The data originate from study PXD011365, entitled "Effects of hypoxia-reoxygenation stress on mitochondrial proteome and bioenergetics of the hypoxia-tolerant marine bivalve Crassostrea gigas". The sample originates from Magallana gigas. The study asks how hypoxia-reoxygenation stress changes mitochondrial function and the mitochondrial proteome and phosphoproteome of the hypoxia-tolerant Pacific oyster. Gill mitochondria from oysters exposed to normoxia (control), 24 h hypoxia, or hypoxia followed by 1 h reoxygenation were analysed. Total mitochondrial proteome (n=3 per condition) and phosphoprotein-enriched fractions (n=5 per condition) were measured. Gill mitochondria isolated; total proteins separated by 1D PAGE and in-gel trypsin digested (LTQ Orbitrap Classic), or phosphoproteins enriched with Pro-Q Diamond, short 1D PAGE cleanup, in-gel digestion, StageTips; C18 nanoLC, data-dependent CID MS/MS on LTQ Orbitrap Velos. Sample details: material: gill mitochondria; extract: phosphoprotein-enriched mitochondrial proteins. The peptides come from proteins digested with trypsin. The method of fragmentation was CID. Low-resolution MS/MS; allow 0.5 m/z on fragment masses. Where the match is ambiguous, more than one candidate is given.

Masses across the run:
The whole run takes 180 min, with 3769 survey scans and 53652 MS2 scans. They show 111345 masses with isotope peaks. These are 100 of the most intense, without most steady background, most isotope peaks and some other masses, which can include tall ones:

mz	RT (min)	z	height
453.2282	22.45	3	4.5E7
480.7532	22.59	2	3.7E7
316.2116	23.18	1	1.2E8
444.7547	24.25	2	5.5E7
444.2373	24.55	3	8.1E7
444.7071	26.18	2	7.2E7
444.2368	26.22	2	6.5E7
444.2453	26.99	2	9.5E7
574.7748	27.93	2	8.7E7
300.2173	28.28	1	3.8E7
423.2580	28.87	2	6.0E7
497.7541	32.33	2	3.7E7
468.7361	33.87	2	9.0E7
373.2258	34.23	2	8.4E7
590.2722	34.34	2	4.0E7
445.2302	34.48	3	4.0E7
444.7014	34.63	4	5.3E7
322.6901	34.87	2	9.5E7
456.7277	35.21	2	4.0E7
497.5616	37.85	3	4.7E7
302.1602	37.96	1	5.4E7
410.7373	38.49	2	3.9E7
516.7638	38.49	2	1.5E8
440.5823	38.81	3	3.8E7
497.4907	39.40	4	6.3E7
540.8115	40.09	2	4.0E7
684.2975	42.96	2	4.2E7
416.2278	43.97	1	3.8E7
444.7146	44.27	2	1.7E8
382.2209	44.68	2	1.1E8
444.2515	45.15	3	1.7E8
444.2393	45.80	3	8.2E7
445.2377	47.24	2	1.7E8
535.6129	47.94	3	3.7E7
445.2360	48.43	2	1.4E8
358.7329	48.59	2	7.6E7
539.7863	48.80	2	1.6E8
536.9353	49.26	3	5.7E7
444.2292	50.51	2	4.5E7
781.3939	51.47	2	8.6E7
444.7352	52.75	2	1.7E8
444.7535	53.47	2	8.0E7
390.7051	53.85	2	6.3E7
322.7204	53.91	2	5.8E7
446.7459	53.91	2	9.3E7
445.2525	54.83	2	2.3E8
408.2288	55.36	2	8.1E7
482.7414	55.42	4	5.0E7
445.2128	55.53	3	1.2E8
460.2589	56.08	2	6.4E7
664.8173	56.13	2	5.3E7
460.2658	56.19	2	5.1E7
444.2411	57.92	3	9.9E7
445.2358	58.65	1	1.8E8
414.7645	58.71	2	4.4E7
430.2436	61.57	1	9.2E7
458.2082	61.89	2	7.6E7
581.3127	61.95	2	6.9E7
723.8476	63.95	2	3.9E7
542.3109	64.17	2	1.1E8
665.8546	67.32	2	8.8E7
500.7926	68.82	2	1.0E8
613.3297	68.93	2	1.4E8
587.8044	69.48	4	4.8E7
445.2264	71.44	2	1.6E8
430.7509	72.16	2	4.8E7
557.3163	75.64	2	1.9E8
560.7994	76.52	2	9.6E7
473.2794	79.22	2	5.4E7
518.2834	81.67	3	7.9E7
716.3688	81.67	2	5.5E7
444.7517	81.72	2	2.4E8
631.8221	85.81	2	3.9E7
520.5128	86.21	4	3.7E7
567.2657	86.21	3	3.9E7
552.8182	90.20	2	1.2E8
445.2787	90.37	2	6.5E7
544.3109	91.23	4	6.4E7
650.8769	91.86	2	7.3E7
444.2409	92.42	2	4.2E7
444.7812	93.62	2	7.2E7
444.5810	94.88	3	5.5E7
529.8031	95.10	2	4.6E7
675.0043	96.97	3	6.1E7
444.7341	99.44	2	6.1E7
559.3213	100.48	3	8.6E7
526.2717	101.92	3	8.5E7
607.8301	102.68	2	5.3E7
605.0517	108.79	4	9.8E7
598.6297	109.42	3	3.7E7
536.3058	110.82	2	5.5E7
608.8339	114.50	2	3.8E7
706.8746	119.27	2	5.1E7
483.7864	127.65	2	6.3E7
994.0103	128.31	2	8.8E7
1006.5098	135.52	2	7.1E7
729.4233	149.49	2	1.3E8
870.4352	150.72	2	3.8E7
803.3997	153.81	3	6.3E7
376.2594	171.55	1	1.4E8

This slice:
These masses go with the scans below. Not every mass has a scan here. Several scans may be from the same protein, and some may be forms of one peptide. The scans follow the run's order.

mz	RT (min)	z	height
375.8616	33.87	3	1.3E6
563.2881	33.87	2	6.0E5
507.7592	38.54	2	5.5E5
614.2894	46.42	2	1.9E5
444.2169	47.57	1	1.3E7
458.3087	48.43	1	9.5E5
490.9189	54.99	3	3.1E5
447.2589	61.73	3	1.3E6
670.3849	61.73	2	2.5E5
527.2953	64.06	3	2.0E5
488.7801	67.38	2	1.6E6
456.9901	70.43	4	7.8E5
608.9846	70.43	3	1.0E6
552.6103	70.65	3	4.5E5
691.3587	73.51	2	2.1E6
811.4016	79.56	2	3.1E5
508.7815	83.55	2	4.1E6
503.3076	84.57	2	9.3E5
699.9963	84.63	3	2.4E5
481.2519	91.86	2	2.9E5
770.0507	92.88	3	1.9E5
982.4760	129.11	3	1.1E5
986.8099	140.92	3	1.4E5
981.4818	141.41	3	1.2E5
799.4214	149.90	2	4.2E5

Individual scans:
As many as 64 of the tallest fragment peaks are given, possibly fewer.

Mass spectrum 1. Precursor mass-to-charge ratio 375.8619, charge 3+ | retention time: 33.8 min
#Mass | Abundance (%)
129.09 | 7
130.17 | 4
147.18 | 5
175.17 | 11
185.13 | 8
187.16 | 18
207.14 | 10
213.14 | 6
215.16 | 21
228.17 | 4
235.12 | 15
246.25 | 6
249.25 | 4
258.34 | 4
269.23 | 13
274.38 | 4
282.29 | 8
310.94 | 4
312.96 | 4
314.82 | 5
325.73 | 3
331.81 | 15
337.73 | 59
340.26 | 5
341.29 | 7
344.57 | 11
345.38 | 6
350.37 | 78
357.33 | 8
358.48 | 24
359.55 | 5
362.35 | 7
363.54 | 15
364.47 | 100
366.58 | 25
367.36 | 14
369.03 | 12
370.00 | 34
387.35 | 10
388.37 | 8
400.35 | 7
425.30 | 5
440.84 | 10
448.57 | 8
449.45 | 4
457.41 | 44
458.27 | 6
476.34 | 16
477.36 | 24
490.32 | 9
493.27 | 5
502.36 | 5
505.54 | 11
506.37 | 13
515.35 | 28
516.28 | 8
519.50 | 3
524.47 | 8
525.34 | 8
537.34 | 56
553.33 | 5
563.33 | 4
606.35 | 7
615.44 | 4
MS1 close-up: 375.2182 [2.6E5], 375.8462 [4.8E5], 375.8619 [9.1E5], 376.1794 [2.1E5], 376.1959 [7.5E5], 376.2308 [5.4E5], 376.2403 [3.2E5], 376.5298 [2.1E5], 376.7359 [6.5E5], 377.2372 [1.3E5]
Possible sequences:
  DPNVHSMVVK - high
Source protein: Trifunctional enzyme subunit alpha, mitochondrial (CGI_10023439, K1QSX8, Magallana gigas)
Fragment matches:
- 147.18: y1
- 185.13: a2
- 213.14: b2
- 246.25: y2
- 282.29: b5 2+ or y5 2+
- 325.73: b6 2+
- 337.73: y9 3+
- 350.37: y6 2+
- 370.00: p-H2O 3+
- 400.35: y7 2+
- 440.84: b8 2+
- 457.41: y8 2+
- 476.34: y4
- 490.32: b9 2+

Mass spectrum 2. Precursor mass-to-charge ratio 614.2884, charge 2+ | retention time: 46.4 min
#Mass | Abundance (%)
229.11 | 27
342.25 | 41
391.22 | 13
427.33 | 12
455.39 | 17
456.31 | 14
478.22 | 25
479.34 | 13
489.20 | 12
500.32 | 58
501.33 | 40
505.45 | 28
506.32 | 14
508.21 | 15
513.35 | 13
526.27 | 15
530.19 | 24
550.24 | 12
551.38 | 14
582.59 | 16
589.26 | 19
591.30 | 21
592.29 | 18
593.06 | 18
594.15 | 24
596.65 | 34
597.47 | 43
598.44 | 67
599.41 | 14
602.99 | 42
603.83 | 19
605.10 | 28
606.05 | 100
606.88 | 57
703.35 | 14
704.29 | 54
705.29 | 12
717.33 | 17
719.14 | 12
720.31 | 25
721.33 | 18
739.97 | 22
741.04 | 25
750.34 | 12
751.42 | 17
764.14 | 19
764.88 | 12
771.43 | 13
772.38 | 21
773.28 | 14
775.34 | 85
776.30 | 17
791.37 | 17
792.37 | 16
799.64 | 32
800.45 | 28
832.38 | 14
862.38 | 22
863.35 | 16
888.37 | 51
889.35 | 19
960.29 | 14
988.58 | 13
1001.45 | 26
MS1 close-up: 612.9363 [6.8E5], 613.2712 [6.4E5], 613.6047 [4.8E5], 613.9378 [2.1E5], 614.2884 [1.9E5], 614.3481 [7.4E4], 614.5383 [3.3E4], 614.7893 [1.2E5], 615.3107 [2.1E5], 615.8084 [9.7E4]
Possible sequences:
  FAM[Oxidation]AAELSSER - high
Source protein: Glycerol-3-phosphate dehydrogenase (A0A8W8L148, Magallana gigas)
Fragment matches:
- 391.22: y3
- 478.22: y4
- 505.45: y9 2+
- 508.21: b5
- 591.30: y5
- 720.31: y6
- 750.34: b7
- 791.37: y7
- 862.38: y8

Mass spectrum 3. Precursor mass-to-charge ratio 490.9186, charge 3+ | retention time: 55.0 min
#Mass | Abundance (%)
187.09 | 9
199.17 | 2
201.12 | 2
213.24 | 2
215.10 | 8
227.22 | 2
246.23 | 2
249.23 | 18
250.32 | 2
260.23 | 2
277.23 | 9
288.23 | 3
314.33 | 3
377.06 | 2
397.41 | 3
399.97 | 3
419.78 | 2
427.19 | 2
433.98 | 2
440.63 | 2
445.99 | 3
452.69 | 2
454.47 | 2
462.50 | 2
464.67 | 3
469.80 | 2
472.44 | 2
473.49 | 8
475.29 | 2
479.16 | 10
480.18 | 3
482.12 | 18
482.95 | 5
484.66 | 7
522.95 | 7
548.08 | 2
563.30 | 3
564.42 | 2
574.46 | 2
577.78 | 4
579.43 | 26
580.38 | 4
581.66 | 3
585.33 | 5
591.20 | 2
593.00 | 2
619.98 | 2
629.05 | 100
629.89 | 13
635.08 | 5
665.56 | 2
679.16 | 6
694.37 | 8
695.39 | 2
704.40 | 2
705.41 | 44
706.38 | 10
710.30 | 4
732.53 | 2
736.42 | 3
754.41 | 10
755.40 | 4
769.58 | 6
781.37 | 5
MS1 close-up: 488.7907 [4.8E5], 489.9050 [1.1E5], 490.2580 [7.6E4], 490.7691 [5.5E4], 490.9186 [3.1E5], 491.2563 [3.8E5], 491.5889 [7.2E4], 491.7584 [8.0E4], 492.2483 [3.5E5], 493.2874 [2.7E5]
Possible sequences:
  DVVLSTGTDEHGLK - high
Source protein: Methionine--tRNA ligase, mitochondrial (CGI_10018638, K1RMZ0, Magallana gigas)
Fragment matches:
- 187.09: a2
- 215.10: b2
- 260.23: y2
- 479.16: y9 2+
- 522.95: y10 2+
- 577.78: b11 2+
- 579.43: y11 2+
- 629.05: y12 2+

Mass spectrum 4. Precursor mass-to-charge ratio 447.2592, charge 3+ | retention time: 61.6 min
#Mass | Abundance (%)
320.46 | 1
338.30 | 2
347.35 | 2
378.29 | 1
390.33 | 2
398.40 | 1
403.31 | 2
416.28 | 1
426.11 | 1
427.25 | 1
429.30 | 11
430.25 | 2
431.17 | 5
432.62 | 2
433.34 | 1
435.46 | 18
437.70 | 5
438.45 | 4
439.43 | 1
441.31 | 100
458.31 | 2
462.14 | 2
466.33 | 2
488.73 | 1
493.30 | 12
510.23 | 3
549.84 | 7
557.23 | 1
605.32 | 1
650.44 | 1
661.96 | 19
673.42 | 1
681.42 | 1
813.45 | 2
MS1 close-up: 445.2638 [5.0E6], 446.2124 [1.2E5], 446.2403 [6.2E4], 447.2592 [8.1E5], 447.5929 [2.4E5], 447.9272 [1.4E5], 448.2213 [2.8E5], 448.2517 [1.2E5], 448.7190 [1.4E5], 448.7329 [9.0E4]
Possible sequences:
  QLLKPSYYLSK - high
Source protein: Glycerol-3-phosphate dehydrogenase (A0A8W8L148, Magallana gigas)
Fragment matches:
- 338.30: b3-NH3
- 347.35: y3
- 429.30: y7 2+
- 441.31: p-H2O 3+
- 493.30: y8 2+ or y4-NH3
- 510.23: y4
- 549.84: y9 2+

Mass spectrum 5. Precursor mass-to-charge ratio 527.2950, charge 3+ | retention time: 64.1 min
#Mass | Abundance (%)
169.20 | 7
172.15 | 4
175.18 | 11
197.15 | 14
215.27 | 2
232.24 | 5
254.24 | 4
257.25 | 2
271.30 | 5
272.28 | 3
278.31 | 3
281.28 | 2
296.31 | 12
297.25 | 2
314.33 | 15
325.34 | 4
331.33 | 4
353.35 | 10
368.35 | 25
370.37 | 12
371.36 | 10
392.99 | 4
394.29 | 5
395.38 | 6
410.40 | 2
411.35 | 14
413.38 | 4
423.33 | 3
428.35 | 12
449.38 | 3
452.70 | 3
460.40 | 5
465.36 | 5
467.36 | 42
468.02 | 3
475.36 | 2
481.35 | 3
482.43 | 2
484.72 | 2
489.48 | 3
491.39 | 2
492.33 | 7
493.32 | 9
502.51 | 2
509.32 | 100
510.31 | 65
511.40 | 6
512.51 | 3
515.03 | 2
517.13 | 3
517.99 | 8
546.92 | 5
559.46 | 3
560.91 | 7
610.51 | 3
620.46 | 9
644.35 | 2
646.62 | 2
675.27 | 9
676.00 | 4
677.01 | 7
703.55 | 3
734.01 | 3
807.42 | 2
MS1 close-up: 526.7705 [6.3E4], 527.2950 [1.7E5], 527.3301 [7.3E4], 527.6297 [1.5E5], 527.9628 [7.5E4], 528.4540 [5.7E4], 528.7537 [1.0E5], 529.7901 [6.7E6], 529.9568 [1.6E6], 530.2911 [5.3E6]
Possible sequences:
  GAVLFGHNPQVVVSR - medium
Source protein: Heat shock 70 kDa protein 12A (A0A8W8KQ22, Magallana gigas), if the peptide is right
Fragment matches:
- 175.18: y1
- 509.32: y9-H2O 2+
- 546.92: y10 2+
- 559.46: y5
- 560.91: b11 2+
- 610.51: b12 2+
- 620.46: y11 2+
- 677.01: y12 2+
- 703.55: b14 2+

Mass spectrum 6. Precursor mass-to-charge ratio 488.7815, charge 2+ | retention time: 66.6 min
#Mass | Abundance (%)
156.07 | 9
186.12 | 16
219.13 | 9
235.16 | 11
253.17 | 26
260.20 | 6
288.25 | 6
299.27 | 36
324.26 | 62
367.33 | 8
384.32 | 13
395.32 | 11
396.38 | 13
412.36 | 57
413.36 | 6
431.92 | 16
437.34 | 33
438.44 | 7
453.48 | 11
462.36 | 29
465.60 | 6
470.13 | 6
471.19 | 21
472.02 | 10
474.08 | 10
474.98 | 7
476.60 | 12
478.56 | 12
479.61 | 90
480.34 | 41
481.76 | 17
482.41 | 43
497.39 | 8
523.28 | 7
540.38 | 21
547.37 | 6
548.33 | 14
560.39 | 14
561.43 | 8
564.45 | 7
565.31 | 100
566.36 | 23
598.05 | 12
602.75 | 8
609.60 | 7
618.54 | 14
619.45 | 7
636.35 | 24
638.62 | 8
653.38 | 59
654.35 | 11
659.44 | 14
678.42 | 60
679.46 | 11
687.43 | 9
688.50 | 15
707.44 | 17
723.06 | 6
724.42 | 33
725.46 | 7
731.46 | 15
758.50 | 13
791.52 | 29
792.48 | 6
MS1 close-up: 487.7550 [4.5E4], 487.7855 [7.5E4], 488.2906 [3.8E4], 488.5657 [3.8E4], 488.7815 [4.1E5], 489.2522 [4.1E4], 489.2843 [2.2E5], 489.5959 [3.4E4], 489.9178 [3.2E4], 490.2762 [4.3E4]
Possible sequences:
  ANLIQIAPH - high
Source protein: Glycerol-3-phosphate dehydrogenase (A0A8W8L148, Magallana gigas)
Fragment matches:
- 156.07: y1
- 186.12: b2
- 219.13: y4 2+
- 235.16: y2-H2O
- 253.17: y2
- 299.27: b3
- 324.26: y3
- 384.32: a4
- 395.32: b4-NH3
- 396.38: y7 2+
- 412.36: b4
- 413.36: b4 isotope
- 437.34: y4
- 438.44: y4 isotope
- 453.48: y8 2+
- 479.61: p-H2O 2+
- 523.28: b5-NH3
- 540.38: b5
- 547.37: y5-H2O
- 548.33: y5-NH3
- 565.31: y5
- 566.36: y5 isotope
- 636.35: b6-NH3
- 653.38: b6
- 654.35: b6 isotope
- 678.42: y6
- 679.46: y6 isotope
- 707.44: b7-NH3
- 724.42: b7
- 725.46: b7 isotope
- 791.52: y7
- 792.48: y7 isotope

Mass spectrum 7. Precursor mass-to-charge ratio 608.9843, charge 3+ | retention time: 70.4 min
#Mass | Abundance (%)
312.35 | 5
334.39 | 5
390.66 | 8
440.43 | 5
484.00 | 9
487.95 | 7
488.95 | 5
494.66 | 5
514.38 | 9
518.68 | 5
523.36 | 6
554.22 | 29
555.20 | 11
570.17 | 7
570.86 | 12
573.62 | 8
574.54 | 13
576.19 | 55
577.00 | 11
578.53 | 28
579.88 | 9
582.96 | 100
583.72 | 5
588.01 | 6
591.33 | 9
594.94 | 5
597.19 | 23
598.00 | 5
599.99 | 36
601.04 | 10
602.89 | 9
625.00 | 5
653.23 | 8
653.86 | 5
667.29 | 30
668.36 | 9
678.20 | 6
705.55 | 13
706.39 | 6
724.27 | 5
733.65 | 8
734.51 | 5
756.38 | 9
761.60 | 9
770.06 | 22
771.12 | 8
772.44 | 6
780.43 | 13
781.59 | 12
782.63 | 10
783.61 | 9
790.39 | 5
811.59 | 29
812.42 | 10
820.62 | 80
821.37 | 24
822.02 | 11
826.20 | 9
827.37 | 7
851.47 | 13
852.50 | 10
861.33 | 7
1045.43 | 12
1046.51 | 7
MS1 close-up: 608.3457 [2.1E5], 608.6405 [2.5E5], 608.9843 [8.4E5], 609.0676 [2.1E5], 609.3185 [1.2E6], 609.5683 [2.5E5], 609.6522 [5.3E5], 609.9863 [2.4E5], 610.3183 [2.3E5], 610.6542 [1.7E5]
Possible sequences:
  GKTENMEALAILNQHR - high
Source protein: Trifunctional enzyme subunit alpha, mitochondrial (CGI_10023439, K1QSX8, Magallana gigas)
Fragment matches:
- 390.66: y6 2+
- 514.38: b10-H2O 2+
- 523.36: b10 2+
- 554.22: y4
- 555.20: y4 isotope
- 570.86: b11-H2O 2+
- 579.88: b11 2+
- 582.96: y10 2+
- 602.89: p-H2O 3+
- 667.29: y5
- 668.36: y5 isotope
- 705.55: y12 2+
- 770.06: y13 2+
- 780.43: y6
- 790.39: b7
- 820.62: y14 2+
- 826.20: b15 2+
- 851.47: y7
- 861.33: b8
- 1045.43: b10
- 1046.51: b10 isotope

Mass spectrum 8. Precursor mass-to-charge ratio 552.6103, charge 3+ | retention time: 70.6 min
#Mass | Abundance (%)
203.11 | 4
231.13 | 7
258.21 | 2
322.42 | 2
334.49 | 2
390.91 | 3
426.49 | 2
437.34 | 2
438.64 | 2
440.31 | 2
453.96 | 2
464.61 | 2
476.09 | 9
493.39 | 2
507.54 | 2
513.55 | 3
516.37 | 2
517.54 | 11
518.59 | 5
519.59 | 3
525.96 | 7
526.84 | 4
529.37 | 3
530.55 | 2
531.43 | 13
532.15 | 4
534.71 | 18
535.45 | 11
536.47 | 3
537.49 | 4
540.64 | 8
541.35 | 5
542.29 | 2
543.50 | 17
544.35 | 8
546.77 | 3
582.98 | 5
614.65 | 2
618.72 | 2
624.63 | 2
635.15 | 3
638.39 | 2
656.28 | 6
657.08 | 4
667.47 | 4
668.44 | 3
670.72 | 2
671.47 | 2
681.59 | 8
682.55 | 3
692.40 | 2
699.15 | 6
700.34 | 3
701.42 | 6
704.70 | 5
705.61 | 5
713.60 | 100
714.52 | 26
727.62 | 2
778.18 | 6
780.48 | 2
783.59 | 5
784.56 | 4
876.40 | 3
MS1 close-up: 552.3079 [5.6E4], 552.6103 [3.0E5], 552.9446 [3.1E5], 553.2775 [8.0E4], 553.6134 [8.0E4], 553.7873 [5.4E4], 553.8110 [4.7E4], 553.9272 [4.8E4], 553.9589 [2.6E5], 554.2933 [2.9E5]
Relative to scan 7, this peptide measures about 169.12 Da lighter. Recurring here: scan 7's y5 and y6. Shifted by that mass: that scan's b8 to 692.40 (b6 here), b10 to 876.40 (b8 here).
Possible sequences:
  TENM[Oxidation]EALAILNQHR - high
Source protein: Trifunctional enzyme subunit alpha, mitochondrial (CGI_10023439, K1QSX8, Magallana gigas)
Fragment matches:
- 203.11: a2
- 231.13: b2
- 440.31: y3
- 476.09: y12 3+
- 667.47: y5
- 692.40: b6
- 713.60: y12 2+
- 780.48: y6
- 876.40: b8

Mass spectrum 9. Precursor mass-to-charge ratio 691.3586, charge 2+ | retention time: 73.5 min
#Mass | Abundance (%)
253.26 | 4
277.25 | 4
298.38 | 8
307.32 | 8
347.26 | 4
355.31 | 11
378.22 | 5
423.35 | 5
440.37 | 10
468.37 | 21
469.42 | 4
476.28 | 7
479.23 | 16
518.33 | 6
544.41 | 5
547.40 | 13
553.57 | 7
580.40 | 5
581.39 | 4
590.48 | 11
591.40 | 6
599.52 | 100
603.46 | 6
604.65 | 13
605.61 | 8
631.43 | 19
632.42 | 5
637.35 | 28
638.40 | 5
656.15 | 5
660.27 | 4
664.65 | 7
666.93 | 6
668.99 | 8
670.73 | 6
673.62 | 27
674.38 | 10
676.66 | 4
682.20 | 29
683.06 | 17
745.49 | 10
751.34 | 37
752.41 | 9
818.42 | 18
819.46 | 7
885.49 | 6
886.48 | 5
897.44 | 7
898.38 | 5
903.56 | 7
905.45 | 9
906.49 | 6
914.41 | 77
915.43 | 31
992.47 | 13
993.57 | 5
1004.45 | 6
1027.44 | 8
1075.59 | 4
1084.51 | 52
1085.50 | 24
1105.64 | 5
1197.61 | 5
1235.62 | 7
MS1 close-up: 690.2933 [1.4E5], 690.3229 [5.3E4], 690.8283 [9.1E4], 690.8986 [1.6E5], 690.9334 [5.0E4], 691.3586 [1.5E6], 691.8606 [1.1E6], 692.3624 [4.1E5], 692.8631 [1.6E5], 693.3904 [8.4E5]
Possible sequences:
  ALIGLYNGTTAC[Carbamidomethyl]K - high
Source protein: Trifunctional enzyme subunit alpha, mitochondrial (CGI_10023439, K1QSX8, Magallana gigas)
Fragment matches:
- 298.38: b3
- 355.31: b4
- 378.22: y3
- 440.37: a5
- 468.37: b5
- 469.42: b5 isotope
- 479.23: y4
- 580.40: y5
- 590.48: y11-H2O 2+
- 599.52: y11 2+
- 603.46: a6
- 631.43: b6
- 632.42: b6 isotope
- 637.35: y6
- 638.40: y6 isotope
- 682.20: p-H2O 2+
- 745.49: b7
- 751.34: y7
- 752.41: y7 isotope
- 885.49: b9-H2O
- 897.44: y8-NH3
- 898.38: y8-NH3 isotope
- 903.56: b9
- 914.41: y8
- 915.43: y8 isotope
- 1004.45: b10
- 1027.44: y9
- 1075.59: b11
- 1084.51: y10
- 1085.50: y10 isotope
- 1197.61: y11
- 1235.62: b12

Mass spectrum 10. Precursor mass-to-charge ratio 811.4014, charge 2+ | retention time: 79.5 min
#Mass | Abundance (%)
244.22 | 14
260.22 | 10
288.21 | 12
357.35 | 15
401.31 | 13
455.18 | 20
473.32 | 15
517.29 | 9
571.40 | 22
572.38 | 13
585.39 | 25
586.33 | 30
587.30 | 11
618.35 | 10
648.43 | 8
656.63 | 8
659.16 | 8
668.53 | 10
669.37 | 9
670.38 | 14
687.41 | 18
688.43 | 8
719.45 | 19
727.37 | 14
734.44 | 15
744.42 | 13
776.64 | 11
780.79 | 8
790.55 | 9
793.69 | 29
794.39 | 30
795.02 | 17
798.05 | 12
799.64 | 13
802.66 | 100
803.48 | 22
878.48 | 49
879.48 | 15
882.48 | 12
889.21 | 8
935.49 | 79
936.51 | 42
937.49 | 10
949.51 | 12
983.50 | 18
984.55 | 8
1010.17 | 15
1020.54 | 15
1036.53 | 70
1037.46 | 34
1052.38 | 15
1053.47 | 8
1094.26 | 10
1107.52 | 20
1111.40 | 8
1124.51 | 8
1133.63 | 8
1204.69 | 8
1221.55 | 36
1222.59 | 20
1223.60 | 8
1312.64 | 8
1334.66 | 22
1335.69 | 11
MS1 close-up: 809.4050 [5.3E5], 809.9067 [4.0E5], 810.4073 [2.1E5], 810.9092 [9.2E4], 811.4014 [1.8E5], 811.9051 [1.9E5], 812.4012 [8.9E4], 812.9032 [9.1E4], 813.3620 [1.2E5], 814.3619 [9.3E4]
Possible sequences:
  C[Propionamide]IINATGPYTDNIR - medium
Source protein: Glycerol-3-phosphate dehydrogenase (A0A8W8L148, Magallana gigas), if the peptide is right
Fragment matches:
- 260.22: a2
- 288.21: b2 or y2
- 401.31: b3
- 517.29: y4
- 586.33: b5
- 587.30: b5 isotope
- 618.35: y5
- 670.38: b6-NH3
- 687.41: b6
- 688.43: b6 isotope
- 727.37: b7-NH3
- 744.42: b7
- 802.66: p-H2O 2+
- 878.48: y7
- 879.48: y7 isotope
- 935.49: y8
- 936.51: y8 isotope
- 1036.53: y9
- 1037.46: y9 isotope
- 1107.52: y10
- 1221.55: y11
- 1222.59: y11 isotope
- 1334.66: y12 or b12

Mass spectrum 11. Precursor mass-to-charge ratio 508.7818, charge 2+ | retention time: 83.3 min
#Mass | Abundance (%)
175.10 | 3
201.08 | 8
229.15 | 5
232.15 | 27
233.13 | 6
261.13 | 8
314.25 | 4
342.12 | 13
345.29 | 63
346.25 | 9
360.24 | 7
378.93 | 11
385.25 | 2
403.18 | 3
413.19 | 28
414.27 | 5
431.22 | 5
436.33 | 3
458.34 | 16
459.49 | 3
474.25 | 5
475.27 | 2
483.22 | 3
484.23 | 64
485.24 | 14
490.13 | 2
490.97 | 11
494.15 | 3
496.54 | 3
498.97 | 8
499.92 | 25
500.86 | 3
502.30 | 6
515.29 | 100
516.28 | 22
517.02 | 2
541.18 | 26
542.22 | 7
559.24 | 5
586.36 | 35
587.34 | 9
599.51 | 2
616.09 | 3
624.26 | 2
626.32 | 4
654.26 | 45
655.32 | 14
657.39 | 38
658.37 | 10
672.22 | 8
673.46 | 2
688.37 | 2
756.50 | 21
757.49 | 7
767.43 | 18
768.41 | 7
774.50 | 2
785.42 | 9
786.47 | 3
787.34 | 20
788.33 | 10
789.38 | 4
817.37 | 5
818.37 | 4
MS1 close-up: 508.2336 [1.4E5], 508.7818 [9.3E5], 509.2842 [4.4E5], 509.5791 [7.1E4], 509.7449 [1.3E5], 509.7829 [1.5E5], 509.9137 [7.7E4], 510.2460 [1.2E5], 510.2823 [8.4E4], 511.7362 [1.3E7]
Possible sequences:
  EMVAAGLLGR - high
Source protein: Trifunctional enzyme subunit alpha, mitochondrial (CGI_10023439, K1QSX8, Magallana gigas)
Fragment matches:
- 175.10: y1
- 232.15: y2
- 261.13: b2
- 342.12: b3-H2O
- 345.29: y3
- 360.24: b3
- 378.93: y8 2+
- 403.18: a4
- 413.19: b4-H2O
- 414.27: b4-H2O isotope
- 431.22: b4
- 458.34: y4
- 459.49: y4 isotope
- 474.25: a5
- 484.23: b5-H2O
- 485.24: b5-H2O isotope
- 499.92: p-H2O 2+
- 502.30: b5
- 515.29: y5
- 516.28: y5 isotope
- 541.18: b6-H2O
- 542.22: b6-H2O isotope
- 559.24: b6
- 586.36: y6
- 587.34: y6 isotope
- 654.26: b7-H2O
- 655.32: b7-H2O isotope
- 657.39: y7
- 658.37: y7 isotope
- 756.50: y8
- 767.43: b8-H2O
- 768.41: b8-H2O isotope
- 785.42: b8
- 786.47: b8 isotope

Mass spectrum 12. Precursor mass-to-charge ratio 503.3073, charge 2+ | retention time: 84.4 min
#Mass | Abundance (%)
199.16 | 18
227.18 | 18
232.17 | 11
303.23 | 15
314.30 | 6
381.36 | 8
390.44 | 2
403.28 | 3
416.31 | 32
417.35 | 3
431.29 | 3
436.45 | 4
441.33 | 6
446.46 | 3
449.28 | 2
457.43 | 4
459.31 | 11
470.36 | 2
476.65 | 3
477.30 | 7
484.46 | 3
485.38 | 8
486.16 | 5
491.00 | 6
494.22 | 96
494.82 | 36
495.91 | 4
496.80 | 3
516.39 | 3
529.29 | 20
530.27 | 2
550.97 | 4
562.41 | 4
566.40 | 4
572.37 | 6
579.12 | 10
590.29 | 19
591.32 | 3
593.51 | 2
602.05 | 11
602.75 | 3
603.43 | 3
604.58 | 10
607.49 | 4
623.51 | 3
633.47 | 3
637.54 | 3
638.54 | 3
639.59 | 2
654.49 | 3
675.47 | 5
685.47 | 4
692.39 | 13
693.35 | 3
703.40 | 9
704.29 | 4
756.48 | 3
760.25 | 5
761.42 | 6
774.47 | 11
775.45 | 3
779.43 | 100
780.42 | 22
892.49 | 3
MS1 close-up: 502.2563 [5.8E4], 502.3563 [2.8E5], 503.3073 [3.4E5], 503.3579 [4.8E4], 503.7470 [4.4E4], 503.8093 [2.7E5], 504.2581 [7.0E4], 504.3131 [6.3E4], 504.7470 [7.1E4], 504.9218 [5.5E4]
Possible sequences:
  LLSYIIAGR - high
Source protein: Peroxisomal membrane protein PEX16 (A0A8W8NBN0, Magallana gigas)
Fragment matches:
- 199.16: a2
- 227.18: b2
- 232.17: y2
- 303.23: y3
- 314.30: b3
- 416.31: y4
- 417.35: y4 isotope
- 449.28: a4
- 459.31: b4-H2O
- 477.30: b4
- 494.22: p-H2O 2+
- 529.29: y5
- 530.27: y5 isotope
- 562.41: a5
- 572.37: b5-H2O
- 590.29: b5
- 591.32: b5 isotope
- 685.47: b6-H2O
- 692.39: y6
- 693.35: y6 isotope
- 703.40: b6
- 704.29: b6 isotope
- 756.48: b7-H2O
- 761.42: y7-H2O
- 774.47: b7
- 775.45: b7 isotope
- 779.43: y7
- 780.42: y7 isotope
- 892.49: y8

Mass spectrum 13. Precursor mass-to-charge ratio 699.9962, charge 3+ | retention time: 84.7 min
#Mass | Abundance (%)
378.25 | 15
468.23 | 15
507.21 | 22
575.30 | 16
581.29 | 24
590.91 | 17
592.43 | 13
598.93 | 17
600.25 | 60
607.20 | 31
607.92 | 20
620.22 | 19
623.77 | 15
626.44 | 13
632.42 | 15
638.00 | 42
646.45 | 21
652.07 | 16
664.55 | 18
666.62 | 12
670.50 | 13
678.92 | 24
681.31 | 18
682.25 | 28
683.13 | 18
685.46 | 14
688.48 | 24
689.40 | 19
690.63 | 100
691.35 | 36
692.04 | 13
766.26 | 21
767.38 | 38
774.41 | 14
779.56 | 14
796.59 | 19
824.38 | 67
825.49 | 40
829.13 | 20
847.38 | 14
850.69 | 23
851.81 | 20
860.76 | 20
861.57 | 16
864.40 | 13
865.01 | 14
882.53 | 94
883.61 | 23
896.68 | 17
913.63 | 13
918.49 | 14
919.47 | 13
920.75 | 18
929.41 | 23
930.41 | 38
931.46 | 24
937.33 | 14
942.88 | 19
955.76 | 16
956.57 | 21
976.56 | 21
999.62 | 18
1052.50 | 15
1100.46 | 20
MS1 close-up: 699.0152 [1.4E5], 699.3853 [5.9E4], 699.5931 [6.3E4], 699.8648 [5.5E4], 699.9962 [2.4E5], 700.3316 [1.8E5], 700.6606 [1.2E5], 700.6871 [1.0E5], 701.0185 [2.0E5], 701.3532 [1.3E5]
Possible sequences:
  SGKPGC[Carbamidomethyl]FIAGADIGM[Oxidation]LEAC[Carbamidomethyl]K - high
Source protein: Trifunctional enzyme subunit alpha, mitochondrial (CGI_10023439, K1QSX8, Magallana gigas)
Fragment matches:
- 378.25: y3
- 507.21: y4
- 581.29: b12 2+
- 590.91: y11 2+
- 620.22: y5
- 626.44: y12 2+
- 638.00: b13 2+
- 666.62: b14 2+
- 767.38: y6
- 796.59: b16 2+
- 824.38: y7
- 825.49: y7 isotope
- 847.38: b8
- 865.01: y16 2+
- 896.68: b18 2+
- 913.63: y17 2+
- 918.49: b9
- 937.33: y8
- 976.56: b19 2+
- 1052.50: y9

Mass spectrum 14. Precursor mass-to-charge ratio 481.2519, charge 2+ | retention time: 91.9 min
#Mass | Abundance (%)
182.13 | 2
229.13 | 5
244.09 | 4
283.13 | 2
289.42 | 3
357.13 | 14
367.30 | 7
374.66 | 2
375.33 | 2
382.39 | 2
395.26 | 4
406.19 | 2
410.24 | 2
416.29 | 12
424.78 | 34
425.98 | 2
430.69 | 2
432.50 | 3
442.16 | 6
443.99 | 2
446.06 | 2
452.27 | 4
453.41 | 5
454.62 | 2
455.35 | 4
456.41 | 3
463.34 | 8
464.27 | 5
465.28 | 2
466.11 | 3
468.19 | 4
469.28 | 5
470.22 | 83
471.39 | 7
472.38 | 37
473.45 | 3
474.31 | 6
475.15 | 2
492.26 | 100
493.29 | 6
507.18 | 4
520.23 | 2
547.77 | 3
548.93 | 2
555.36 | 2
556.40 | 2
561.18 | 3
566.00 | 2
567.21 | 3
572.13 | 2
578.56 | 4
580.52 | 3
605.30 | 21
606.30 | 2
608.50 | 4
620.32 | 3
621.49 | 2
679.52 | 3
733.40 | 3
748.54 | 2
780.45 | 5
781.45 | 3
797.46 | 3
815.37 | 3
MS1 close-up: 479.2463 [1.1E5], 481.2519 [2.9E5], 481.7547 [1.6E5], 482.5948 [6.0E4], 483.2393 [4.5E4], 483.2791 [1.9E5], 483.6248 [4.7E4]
Possible sequences:
  [Acetyl]-ADQIPTFK - high
Source protein: GTP-binding nuclear protein (CGI_10020105, K1R5V4, Magallana gigas)
Fragment matches:
- 229.13: b2
- 357.13: b3
- 395.26: y3
- 424.78: y7 2+
- 452.27: b4-H2O
- 470.22: b4
- 471.39: b4 isotope
- 472.38: p-H2O 2+
- 474.31: y4-H2O
- 492.26: y4
- 493.29: y4 isotope
- 567.21: b5
- 605.30: y5
- 606.30: y5 isotope
- 733.40: y6
- 797.46: b7-H2O
- 815.37: b7

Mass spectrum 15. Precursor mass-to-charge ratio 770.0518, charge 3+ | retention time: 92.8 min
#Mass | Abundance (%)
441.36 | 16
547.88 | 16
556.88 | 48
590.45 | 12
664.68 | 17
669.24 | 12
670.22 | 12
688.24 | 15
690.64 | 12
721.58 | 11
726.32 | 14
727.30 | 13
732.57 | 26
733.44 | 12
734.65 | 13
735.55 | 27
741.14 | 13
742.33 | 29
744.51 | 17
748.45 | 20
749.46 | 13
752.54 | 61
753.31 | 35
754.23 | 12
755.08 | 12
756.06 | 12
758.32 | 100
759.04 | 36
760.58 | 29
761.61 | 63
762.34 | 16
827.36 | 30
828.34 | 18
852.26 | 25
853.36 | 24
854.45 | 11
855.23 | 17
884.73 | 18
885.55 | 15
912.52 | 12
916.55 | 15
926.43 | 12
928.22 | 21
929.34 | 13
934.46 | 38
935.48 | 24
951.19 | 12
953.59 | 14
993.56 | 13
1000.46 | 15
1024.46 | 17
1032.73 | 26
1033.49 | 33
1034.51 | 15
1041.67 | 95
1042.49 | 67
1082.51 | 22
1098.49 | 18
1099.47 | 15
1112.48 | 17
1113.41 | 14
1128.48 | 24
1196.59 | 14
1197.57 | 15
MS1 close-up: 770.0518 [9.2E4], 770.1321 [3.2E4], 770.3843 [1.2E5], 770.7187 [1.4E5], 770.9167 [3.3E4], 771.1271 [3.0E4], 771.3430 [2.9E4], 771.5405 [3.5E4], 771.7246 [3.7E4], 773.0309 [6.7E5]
Possible sequences:
  IIDVVKN[Deamidated]GIENPSTGYEMEAK - fairly high
Source protein: Trifunctional enzyme subunit alpha, mitochondrial (CGI_10023439, K1QSX8, Magallana gigas)
Fragment matches:
- 441.36: b4
- 556.88: y10 2+
- 732.57: b14-H2O 2+ or y20 3+
- 827.36: y7
- 828.34: y7 isotope
- 928.22: y8
- 929.34: y8 isotope
- 934.46: y17 2+
- 953.59: b9
- 1041.67: y19 2+
- 1082.51: b10
- 1112.48: y10
- 1113.41: y10 isotope
- 1196.59: b11

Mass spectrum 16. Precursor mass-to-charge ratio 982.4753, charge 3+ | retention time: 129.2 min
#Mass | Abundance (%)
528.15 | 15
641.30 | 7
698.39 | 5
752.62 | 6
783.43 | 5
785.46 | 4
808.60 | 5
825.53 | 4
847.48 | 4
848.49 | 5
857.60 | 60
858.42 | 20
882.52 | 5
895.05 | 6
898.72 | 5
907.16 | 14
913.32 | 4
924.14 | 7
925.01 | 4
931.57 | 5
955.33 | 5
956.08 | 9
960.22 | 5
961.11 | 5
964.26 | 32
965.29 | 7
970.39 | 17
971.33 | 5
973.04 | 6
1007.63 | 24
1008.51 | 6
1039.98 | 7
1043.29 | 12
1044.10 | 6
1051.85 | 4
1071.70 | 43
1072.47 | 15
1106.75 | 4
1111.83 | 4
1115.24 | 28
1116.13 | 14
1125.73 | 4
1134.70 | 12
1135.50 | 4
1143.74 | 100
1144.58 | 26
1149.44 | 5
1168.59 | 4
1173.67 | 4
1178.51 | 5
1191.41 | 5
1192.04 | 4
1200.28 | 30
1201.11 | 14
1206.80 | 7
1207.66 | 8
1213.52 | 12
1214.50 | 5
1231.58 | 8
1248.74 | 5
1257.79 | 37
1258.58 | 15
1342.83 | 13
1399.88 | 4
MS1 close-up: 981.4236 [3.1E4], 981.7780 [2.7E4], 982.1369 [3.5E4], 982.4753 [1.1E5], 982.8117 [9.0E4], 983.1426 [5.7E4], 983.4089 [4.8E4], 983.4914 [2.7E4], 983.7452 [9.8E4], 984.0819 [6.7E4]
Possible sequences:
  EMGLDLGSGASNVPINFTKDDINM[Oxidation]YVK at M+1 - high
Source protein: Glycerol-3-phosphate dehydrogenase (A0A8W8L148, Magallana gigas)
Fragment matches:
- 528.15: b5-H2O
- 641.30: b6-H2O
- 698.39: b7-H2O
- 783.43: y6
- 857.60: y14 2+
- 907.16: y15 2+
- 913.32: b10-H2O
- 931.57: b10
- 964.26: y16 2+
- 1007.63: y17 2+
- 1043.29: y18 2+
- 1071.70: y19 2+
- 1115.24: y20 2+
- 1134.70: y21-H2O 2+
- 1143.74: y21 2+
- 1200.28: y22 2+
- 1213.52: b13-H2O
- 1214.50: b13-H2O isotope
- 1231.58: b13
- 1257.79: y23 2+
- 1342.83: y25 2+

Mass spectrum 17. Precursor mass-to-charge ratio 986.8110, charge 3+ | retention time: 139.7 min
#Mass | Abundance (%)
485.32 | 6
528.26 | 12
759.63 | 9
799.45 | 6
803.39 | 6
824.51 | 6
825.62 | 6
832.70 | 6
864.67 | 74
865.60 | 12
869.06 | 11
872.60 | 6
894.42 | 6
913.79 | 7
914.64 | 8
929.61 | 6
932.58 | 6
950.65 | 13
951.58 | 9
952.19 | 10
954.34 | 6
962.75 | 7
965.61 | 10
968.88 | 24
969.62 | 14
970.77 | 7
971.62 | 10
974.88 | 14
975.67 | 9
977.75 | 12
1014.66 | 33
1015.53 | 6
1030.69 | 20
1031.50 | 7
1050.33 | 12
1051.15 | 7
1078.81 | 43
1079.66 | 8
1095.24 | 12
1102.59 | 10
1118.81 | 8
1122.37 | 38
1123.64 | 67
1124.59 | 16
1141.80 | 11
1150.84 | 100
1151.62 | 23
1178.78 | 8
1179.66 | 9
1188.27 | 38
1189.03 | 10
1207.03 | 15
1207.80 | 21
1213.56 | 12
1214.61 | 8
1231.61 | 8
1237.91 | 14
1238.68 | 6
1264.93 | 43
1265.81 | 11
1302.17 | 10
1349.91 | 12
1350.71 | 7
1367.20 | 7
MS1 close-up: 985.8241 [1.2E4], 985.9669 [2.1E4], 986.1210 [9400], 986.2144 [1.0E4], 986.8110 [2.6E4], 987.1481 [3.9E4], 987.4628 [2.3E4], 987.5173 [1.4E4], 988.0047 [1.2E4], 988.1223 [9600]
Possible sequences:
  EMGLDLGSGASNVPINFTKDEINM[Oxidation]YVK - fairly high
Source protein: a variant or close relative of Glycerol-3-phosphate dehydrogenase (A0A8W8L148, Magallana gigas)
Fragment matches:
- 528.26: b5-H2O
- 759.63: y12 2+
- 803.39: b8
- 864.67: y14 2+
- 1014.66: y17 2+
- 1050.33: y18 2+
- 1078.81: y19 2+
- 1122.37: y20 2+
- 1150.84: y21 2+
- 1207.03: y22 2+
- 1213.56: b13-H2O
- 1214.61: b13-H2O isotope
- 1231.61: b13
- 1264.93: y23 2+
- 1349.91: y25 2+

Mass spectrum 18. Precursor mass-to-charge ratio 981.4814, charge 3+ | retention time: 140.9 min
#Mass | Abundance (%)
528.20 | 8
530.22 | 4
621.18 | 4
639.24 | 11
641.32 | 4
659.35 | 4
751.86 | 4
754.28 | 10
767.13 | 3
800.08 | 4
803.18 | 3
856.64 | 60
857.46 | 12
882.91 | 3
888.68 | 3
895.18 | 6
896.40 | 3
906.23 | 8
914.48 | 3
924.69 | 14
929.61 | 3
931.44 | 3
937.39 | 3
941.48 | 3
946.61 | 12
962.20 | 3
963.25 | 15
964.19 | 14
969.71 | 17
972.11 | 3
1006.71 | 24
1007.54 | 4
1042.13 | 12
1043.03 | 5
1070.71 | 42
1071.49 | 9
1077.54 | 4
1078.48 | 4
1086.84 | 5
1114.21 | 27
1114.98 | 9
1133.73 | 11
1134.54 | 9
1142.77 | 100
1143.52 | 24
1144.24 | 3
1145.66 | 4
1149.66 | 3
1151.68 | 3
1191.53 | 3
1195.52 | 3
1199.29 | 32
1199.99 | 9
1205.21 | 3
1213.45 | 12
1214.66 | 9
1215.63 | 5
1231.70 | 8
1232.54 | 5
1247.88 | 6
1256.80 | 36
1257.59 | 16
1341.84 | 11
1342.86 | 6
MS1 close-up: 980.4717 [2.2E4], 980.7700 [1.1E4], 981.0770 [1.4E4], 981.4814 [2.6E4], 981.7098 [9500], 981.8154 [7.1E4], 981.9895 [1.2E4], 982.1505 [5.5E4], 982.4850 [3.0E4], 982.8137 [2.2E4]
Against scan 17, this peptide measures about 15.99 Da lighter. Recurring here: that scan's b13. Shifted by that mass, divided by the ion's charge: that scan's y14 2+ to 856.64, y17 2+ to 1006.71, y18 2+ to 1042.13, y19 2+ to 1070.71, y20 2+ to 1114.21.
Possible sequences:
  EMGLDLGSGASNVPINFTKDEINMYVK - high
Source protein: a variant or close relative of Glycerol-3-phosphate dehydrogenase (A0A8W8L148, Magallana gigas)
Fragment matches:
- 528.20: b5-H2O
- 641.32: b6-H2O
- 659.35: b6
- 856.64: y14 2+
- 906.23: y15 2+
- 931.44: b10
- 963.25: y16 2+
- 1006.71: y17 2+
- 1042.13: y18 2+
- 1070.71: y19 2+
- 1114.21: y20 2+
- 1133.73: y21-H2O 2+
- 1142.77: y21 2+
- 1199.29: y22 2+
- 1213.45: b13-H2O
- 1231.70: b13
- 1232.54: b13 isotope
- 1256.80: y23 2+
- 1341.84: y25 2+

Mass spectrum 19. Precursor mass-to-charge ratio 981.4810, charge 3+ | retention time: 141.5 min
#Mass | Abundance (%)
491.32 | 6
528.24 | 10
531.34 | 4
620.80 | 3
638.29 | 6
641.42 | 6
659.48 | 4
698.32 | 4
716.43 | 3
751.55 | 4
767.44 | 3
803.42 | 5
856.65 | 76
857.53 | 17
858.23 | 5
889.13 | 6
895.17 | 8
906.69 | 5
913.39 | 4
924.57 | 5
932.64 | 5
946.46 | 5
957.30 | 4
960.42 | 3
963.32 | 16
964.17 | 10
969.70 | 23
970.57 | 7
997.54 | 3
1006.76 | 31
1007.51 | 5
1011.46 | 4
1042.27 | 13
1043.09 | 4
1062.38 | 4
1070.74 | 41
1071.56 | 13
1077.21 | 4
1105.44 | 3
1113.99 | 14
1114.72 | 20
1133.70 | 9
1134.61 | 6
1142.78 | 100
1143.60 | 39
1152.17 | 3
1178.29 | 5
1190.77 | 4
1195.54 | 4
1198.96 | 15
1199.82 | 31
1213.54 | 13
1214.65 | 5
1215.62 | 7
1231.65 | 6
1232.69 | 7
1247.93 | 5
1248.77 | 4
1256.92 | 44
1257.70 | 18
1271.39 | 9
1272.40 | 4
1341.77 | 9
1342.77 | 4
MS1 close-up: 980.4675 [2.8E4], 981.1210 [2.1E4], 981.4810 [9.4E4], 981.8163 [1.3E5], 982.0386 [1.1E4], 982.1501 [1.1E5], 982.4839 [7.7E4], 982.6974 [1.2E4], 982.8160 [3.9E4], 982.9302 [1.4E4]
Same precursor as scan 18. Shared peaks include scan 18's y17 2+, y18 2+, y19 2+, y20 2+, y21 2+, y22 2+, y23 2+ and y25 2+.
Possible sequences:
  EMGLDLGSGASNVPINFTKDEINMYVK - high
Source protein: a variant or close relative of Glycerol-3-phosphate dehydrogenase (A0A8W8L148, Magallana gigas)
Fragment matches:
- 528.24: b5-H2O
- 659.48: b6
- 698.32: b7-H2O
- 716.43: b7
- 767.44: y6
- 803.42: b8
- 856.65: y14 2+
- 895.17: y25 3+
- 913.39: b10-H2O
- 963.32: y16 2+
- 1006.76: y17 2+
- 1011.46: y8
- 1042.27: y18 2+
- 1070.74: y19 2+
- 1113.99: y20 2+
- 1133.70: y21-H2O 2+
- 1142.78: y21 2+
- 1198.96: y22 2+
- 1213.54: b13-H2O
- 1214.65: b13-H2O isotope
- 1231.65: b13
- 1256.92: y23 2+
- 1341.77: y25 2+

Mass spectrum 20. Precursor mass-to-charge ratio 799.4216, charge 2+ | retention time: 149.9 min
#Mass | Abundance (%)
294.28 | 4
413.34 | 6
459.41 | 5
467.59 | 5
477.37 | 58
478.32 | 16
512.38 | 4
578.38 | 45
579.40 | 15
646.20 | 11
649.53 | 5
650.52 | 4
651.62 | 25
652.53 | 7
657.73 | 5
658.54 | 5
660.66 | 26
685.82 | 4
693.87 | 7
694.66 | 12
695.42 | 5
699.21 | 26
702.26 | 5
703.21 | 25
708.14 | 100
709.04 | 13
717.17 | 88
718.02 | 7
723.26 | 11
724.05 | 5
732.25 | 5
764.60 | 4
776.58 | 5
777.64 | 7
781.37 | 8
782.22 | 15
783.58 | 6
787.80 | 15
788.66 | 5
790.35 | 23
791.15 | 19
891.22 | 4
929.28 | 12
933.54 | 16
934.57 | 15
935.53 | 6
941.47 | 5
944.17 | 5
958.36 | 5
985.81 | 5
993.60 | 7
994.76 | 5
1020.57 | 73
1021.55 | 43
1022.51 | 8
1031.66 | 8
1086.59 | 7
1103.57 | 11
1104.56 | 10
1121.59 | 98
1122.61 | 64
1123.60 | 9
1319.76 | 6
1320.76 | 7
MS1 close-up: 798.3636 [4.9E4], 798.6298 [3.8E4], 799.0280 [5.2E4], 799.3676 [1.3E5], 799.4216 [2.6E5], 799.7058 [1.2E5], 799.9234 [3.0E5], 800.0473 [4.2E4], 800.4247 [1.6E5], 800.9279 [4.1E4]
Possible sequences:
  GLLLDGAHGWTPTLF - high
Source protein: Glycerol-3-phosphate dehydrogenase (A0A8W8L148, Magallana gigas)
Fragment matches:
- 459.41: y4-H2O
- 477.37: y4
- 478.32: y4 isotope
- 512.38: b5
- 578.38: y5
- 579.40: y5 isotope
- 660.66: b13 2+
- 717.17: b14 2+
- 764.60: y6
- 777.64: b8
- 790.35: p-H2O 2+
- 1020.57: b10
- 1021.55: b10 isotope
- 1086.59: y10
- 1103.57: b11-H2O
- 1104.56: b11-H2O isotope
- 1121.59: b11
- 1122.61: b11 isotope
- 1319.76: b13

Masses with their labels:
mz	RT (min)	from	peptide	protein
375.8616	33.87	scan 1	DPNVHSMVVK	Trifunctional enzyme subunit alpha, mitochondrial (K1QSX8)
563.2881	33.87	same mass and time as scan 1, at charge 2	DPNVHSMVVK	Trifunctional enzyme subunit alpha, mitochondrial (K1QSX8)
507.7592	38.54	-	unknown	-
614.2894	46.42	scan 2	FAM[Oxidation]AAELSSER	Glycerol-3-phosphate dehydrogenase (A0A8W8L148)
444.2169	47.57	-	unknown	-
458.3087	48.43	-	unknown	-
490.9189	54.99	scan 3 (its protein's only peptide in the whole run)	DVVLSTGTDEHGLK	Methionine--tRNA ligase, mitochondrial (K1RMZ0) (rests on one peptide)
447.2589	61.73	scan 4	QLLKPSYYLSK	Glycerol-3-phosphate dehydrogenase (A0A8W8L148)
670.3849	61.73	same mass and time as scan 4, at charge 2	QLLKPSYYLSK	Glycerol-3-phosphate dehydrogenase (A0A8W8L148)
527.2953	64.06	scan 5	GAVLFGHNPQVVVSR (uncertain)	Heat shock 70 kDa protein 12A (A0A8W8KQ22), if the peptide is right
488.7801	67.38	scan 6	ANLIQIAPH	Glycerol-3-phosphate dehydrogenase (A0A8W8L148)
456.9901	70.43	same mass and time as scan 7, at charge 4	GKTENMEALAILNQHR	Trifunctional enzyme subunit alpha, mitochondrial (K1QSX8)
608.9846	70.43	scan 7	GKTENMEALAILNQHR	Trifunctional enzyme subunit alpha, mitochondrial (K1QSX8)
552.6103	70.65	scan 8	TENM[Oxidation]EALAILNQHR	Trifunctional enzyme subunit alpha, mitochondrial (K1QSX8)
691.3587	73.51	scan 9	ALIGLYNGTTAC[Carbamidomethyl]K	Trifunctional enzyme subunit alpha, mitochondrial (K1QSX8)
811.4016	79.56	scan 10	C[Propionamide]IINATGPYTDNIR (uncertain)	Glycerol-3-phosphate dehydrogenase (A0A8W8L148), if the peptide is right
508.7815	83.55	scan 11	EMVAAGLLGR	Trifunctional enzyme subunit alpha, mitochondrial (K1QSX8)
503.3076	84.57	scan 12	LLSYIIAGR	Peroxisomal membrane protein PEX16 (A0A8W8NBN0)
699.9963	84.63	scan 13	SGKPGC[Carbamidomethyl]FIAGADIGM[Oxidation]LEAC[Carbamidomethyl]K	Trifunctional enzyme subunit alpha, mitochondrial (K1QSX8)
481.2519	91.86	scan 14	[Acetyl]-ADQIPTFK	GTP-binding nuclear protein (K1R5V4)
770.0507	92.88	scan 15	IIDVVKN[Deamidated]GIENPSTGYEMEAK	Trifunctional enzyme subunit alpha, mitochondrial (K1QSX8)
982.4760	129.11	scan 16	EMGLDLGSGASNVPINFTKDDINM[Oxidation]YVK at M+1	Glycerol-3-phosphate dehydrogenase (A0A8W8L148)
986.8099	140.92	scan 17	EMGLDLGSGASNVPINFTKDEINM[Oxidation]YVK	a variant or close relative of Glycerol-3-phosphate dehydrogenase (A0A8W8L148)
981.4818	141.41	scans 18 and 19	EMGLDLGSGASNVPINFTKDEINMYVK	a variant or close relative of Glycerol-3-phosphate dehydrogenase (A0A8W8L148)
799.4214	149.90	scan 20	GLLLDGAHGWTPTLF	Glycerol-3-phosphate dehydrogenase (A0A8W8L148)

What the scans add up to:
- Scans 1, 7, 8, 9, 11, 13 and 15: 7 peptides of Trifunctional enzyme subunit alpha, mitochondrial (CGI_10023439, K1QSX8, Magallana gigas). These scans cover residues 1458-1487, 1681-1701, 1714-1726, 1997-2006 and 2024-2039 of its 2143 residues.
- Scans 2, 4, 6, 16, 17, 18, 19 and 20: 6 peptides of Glycerol-3-phosphate dehydrogenase (A0A8W8L148, Magallana gigas) or of its close relatives. Scan 10 may belong here too.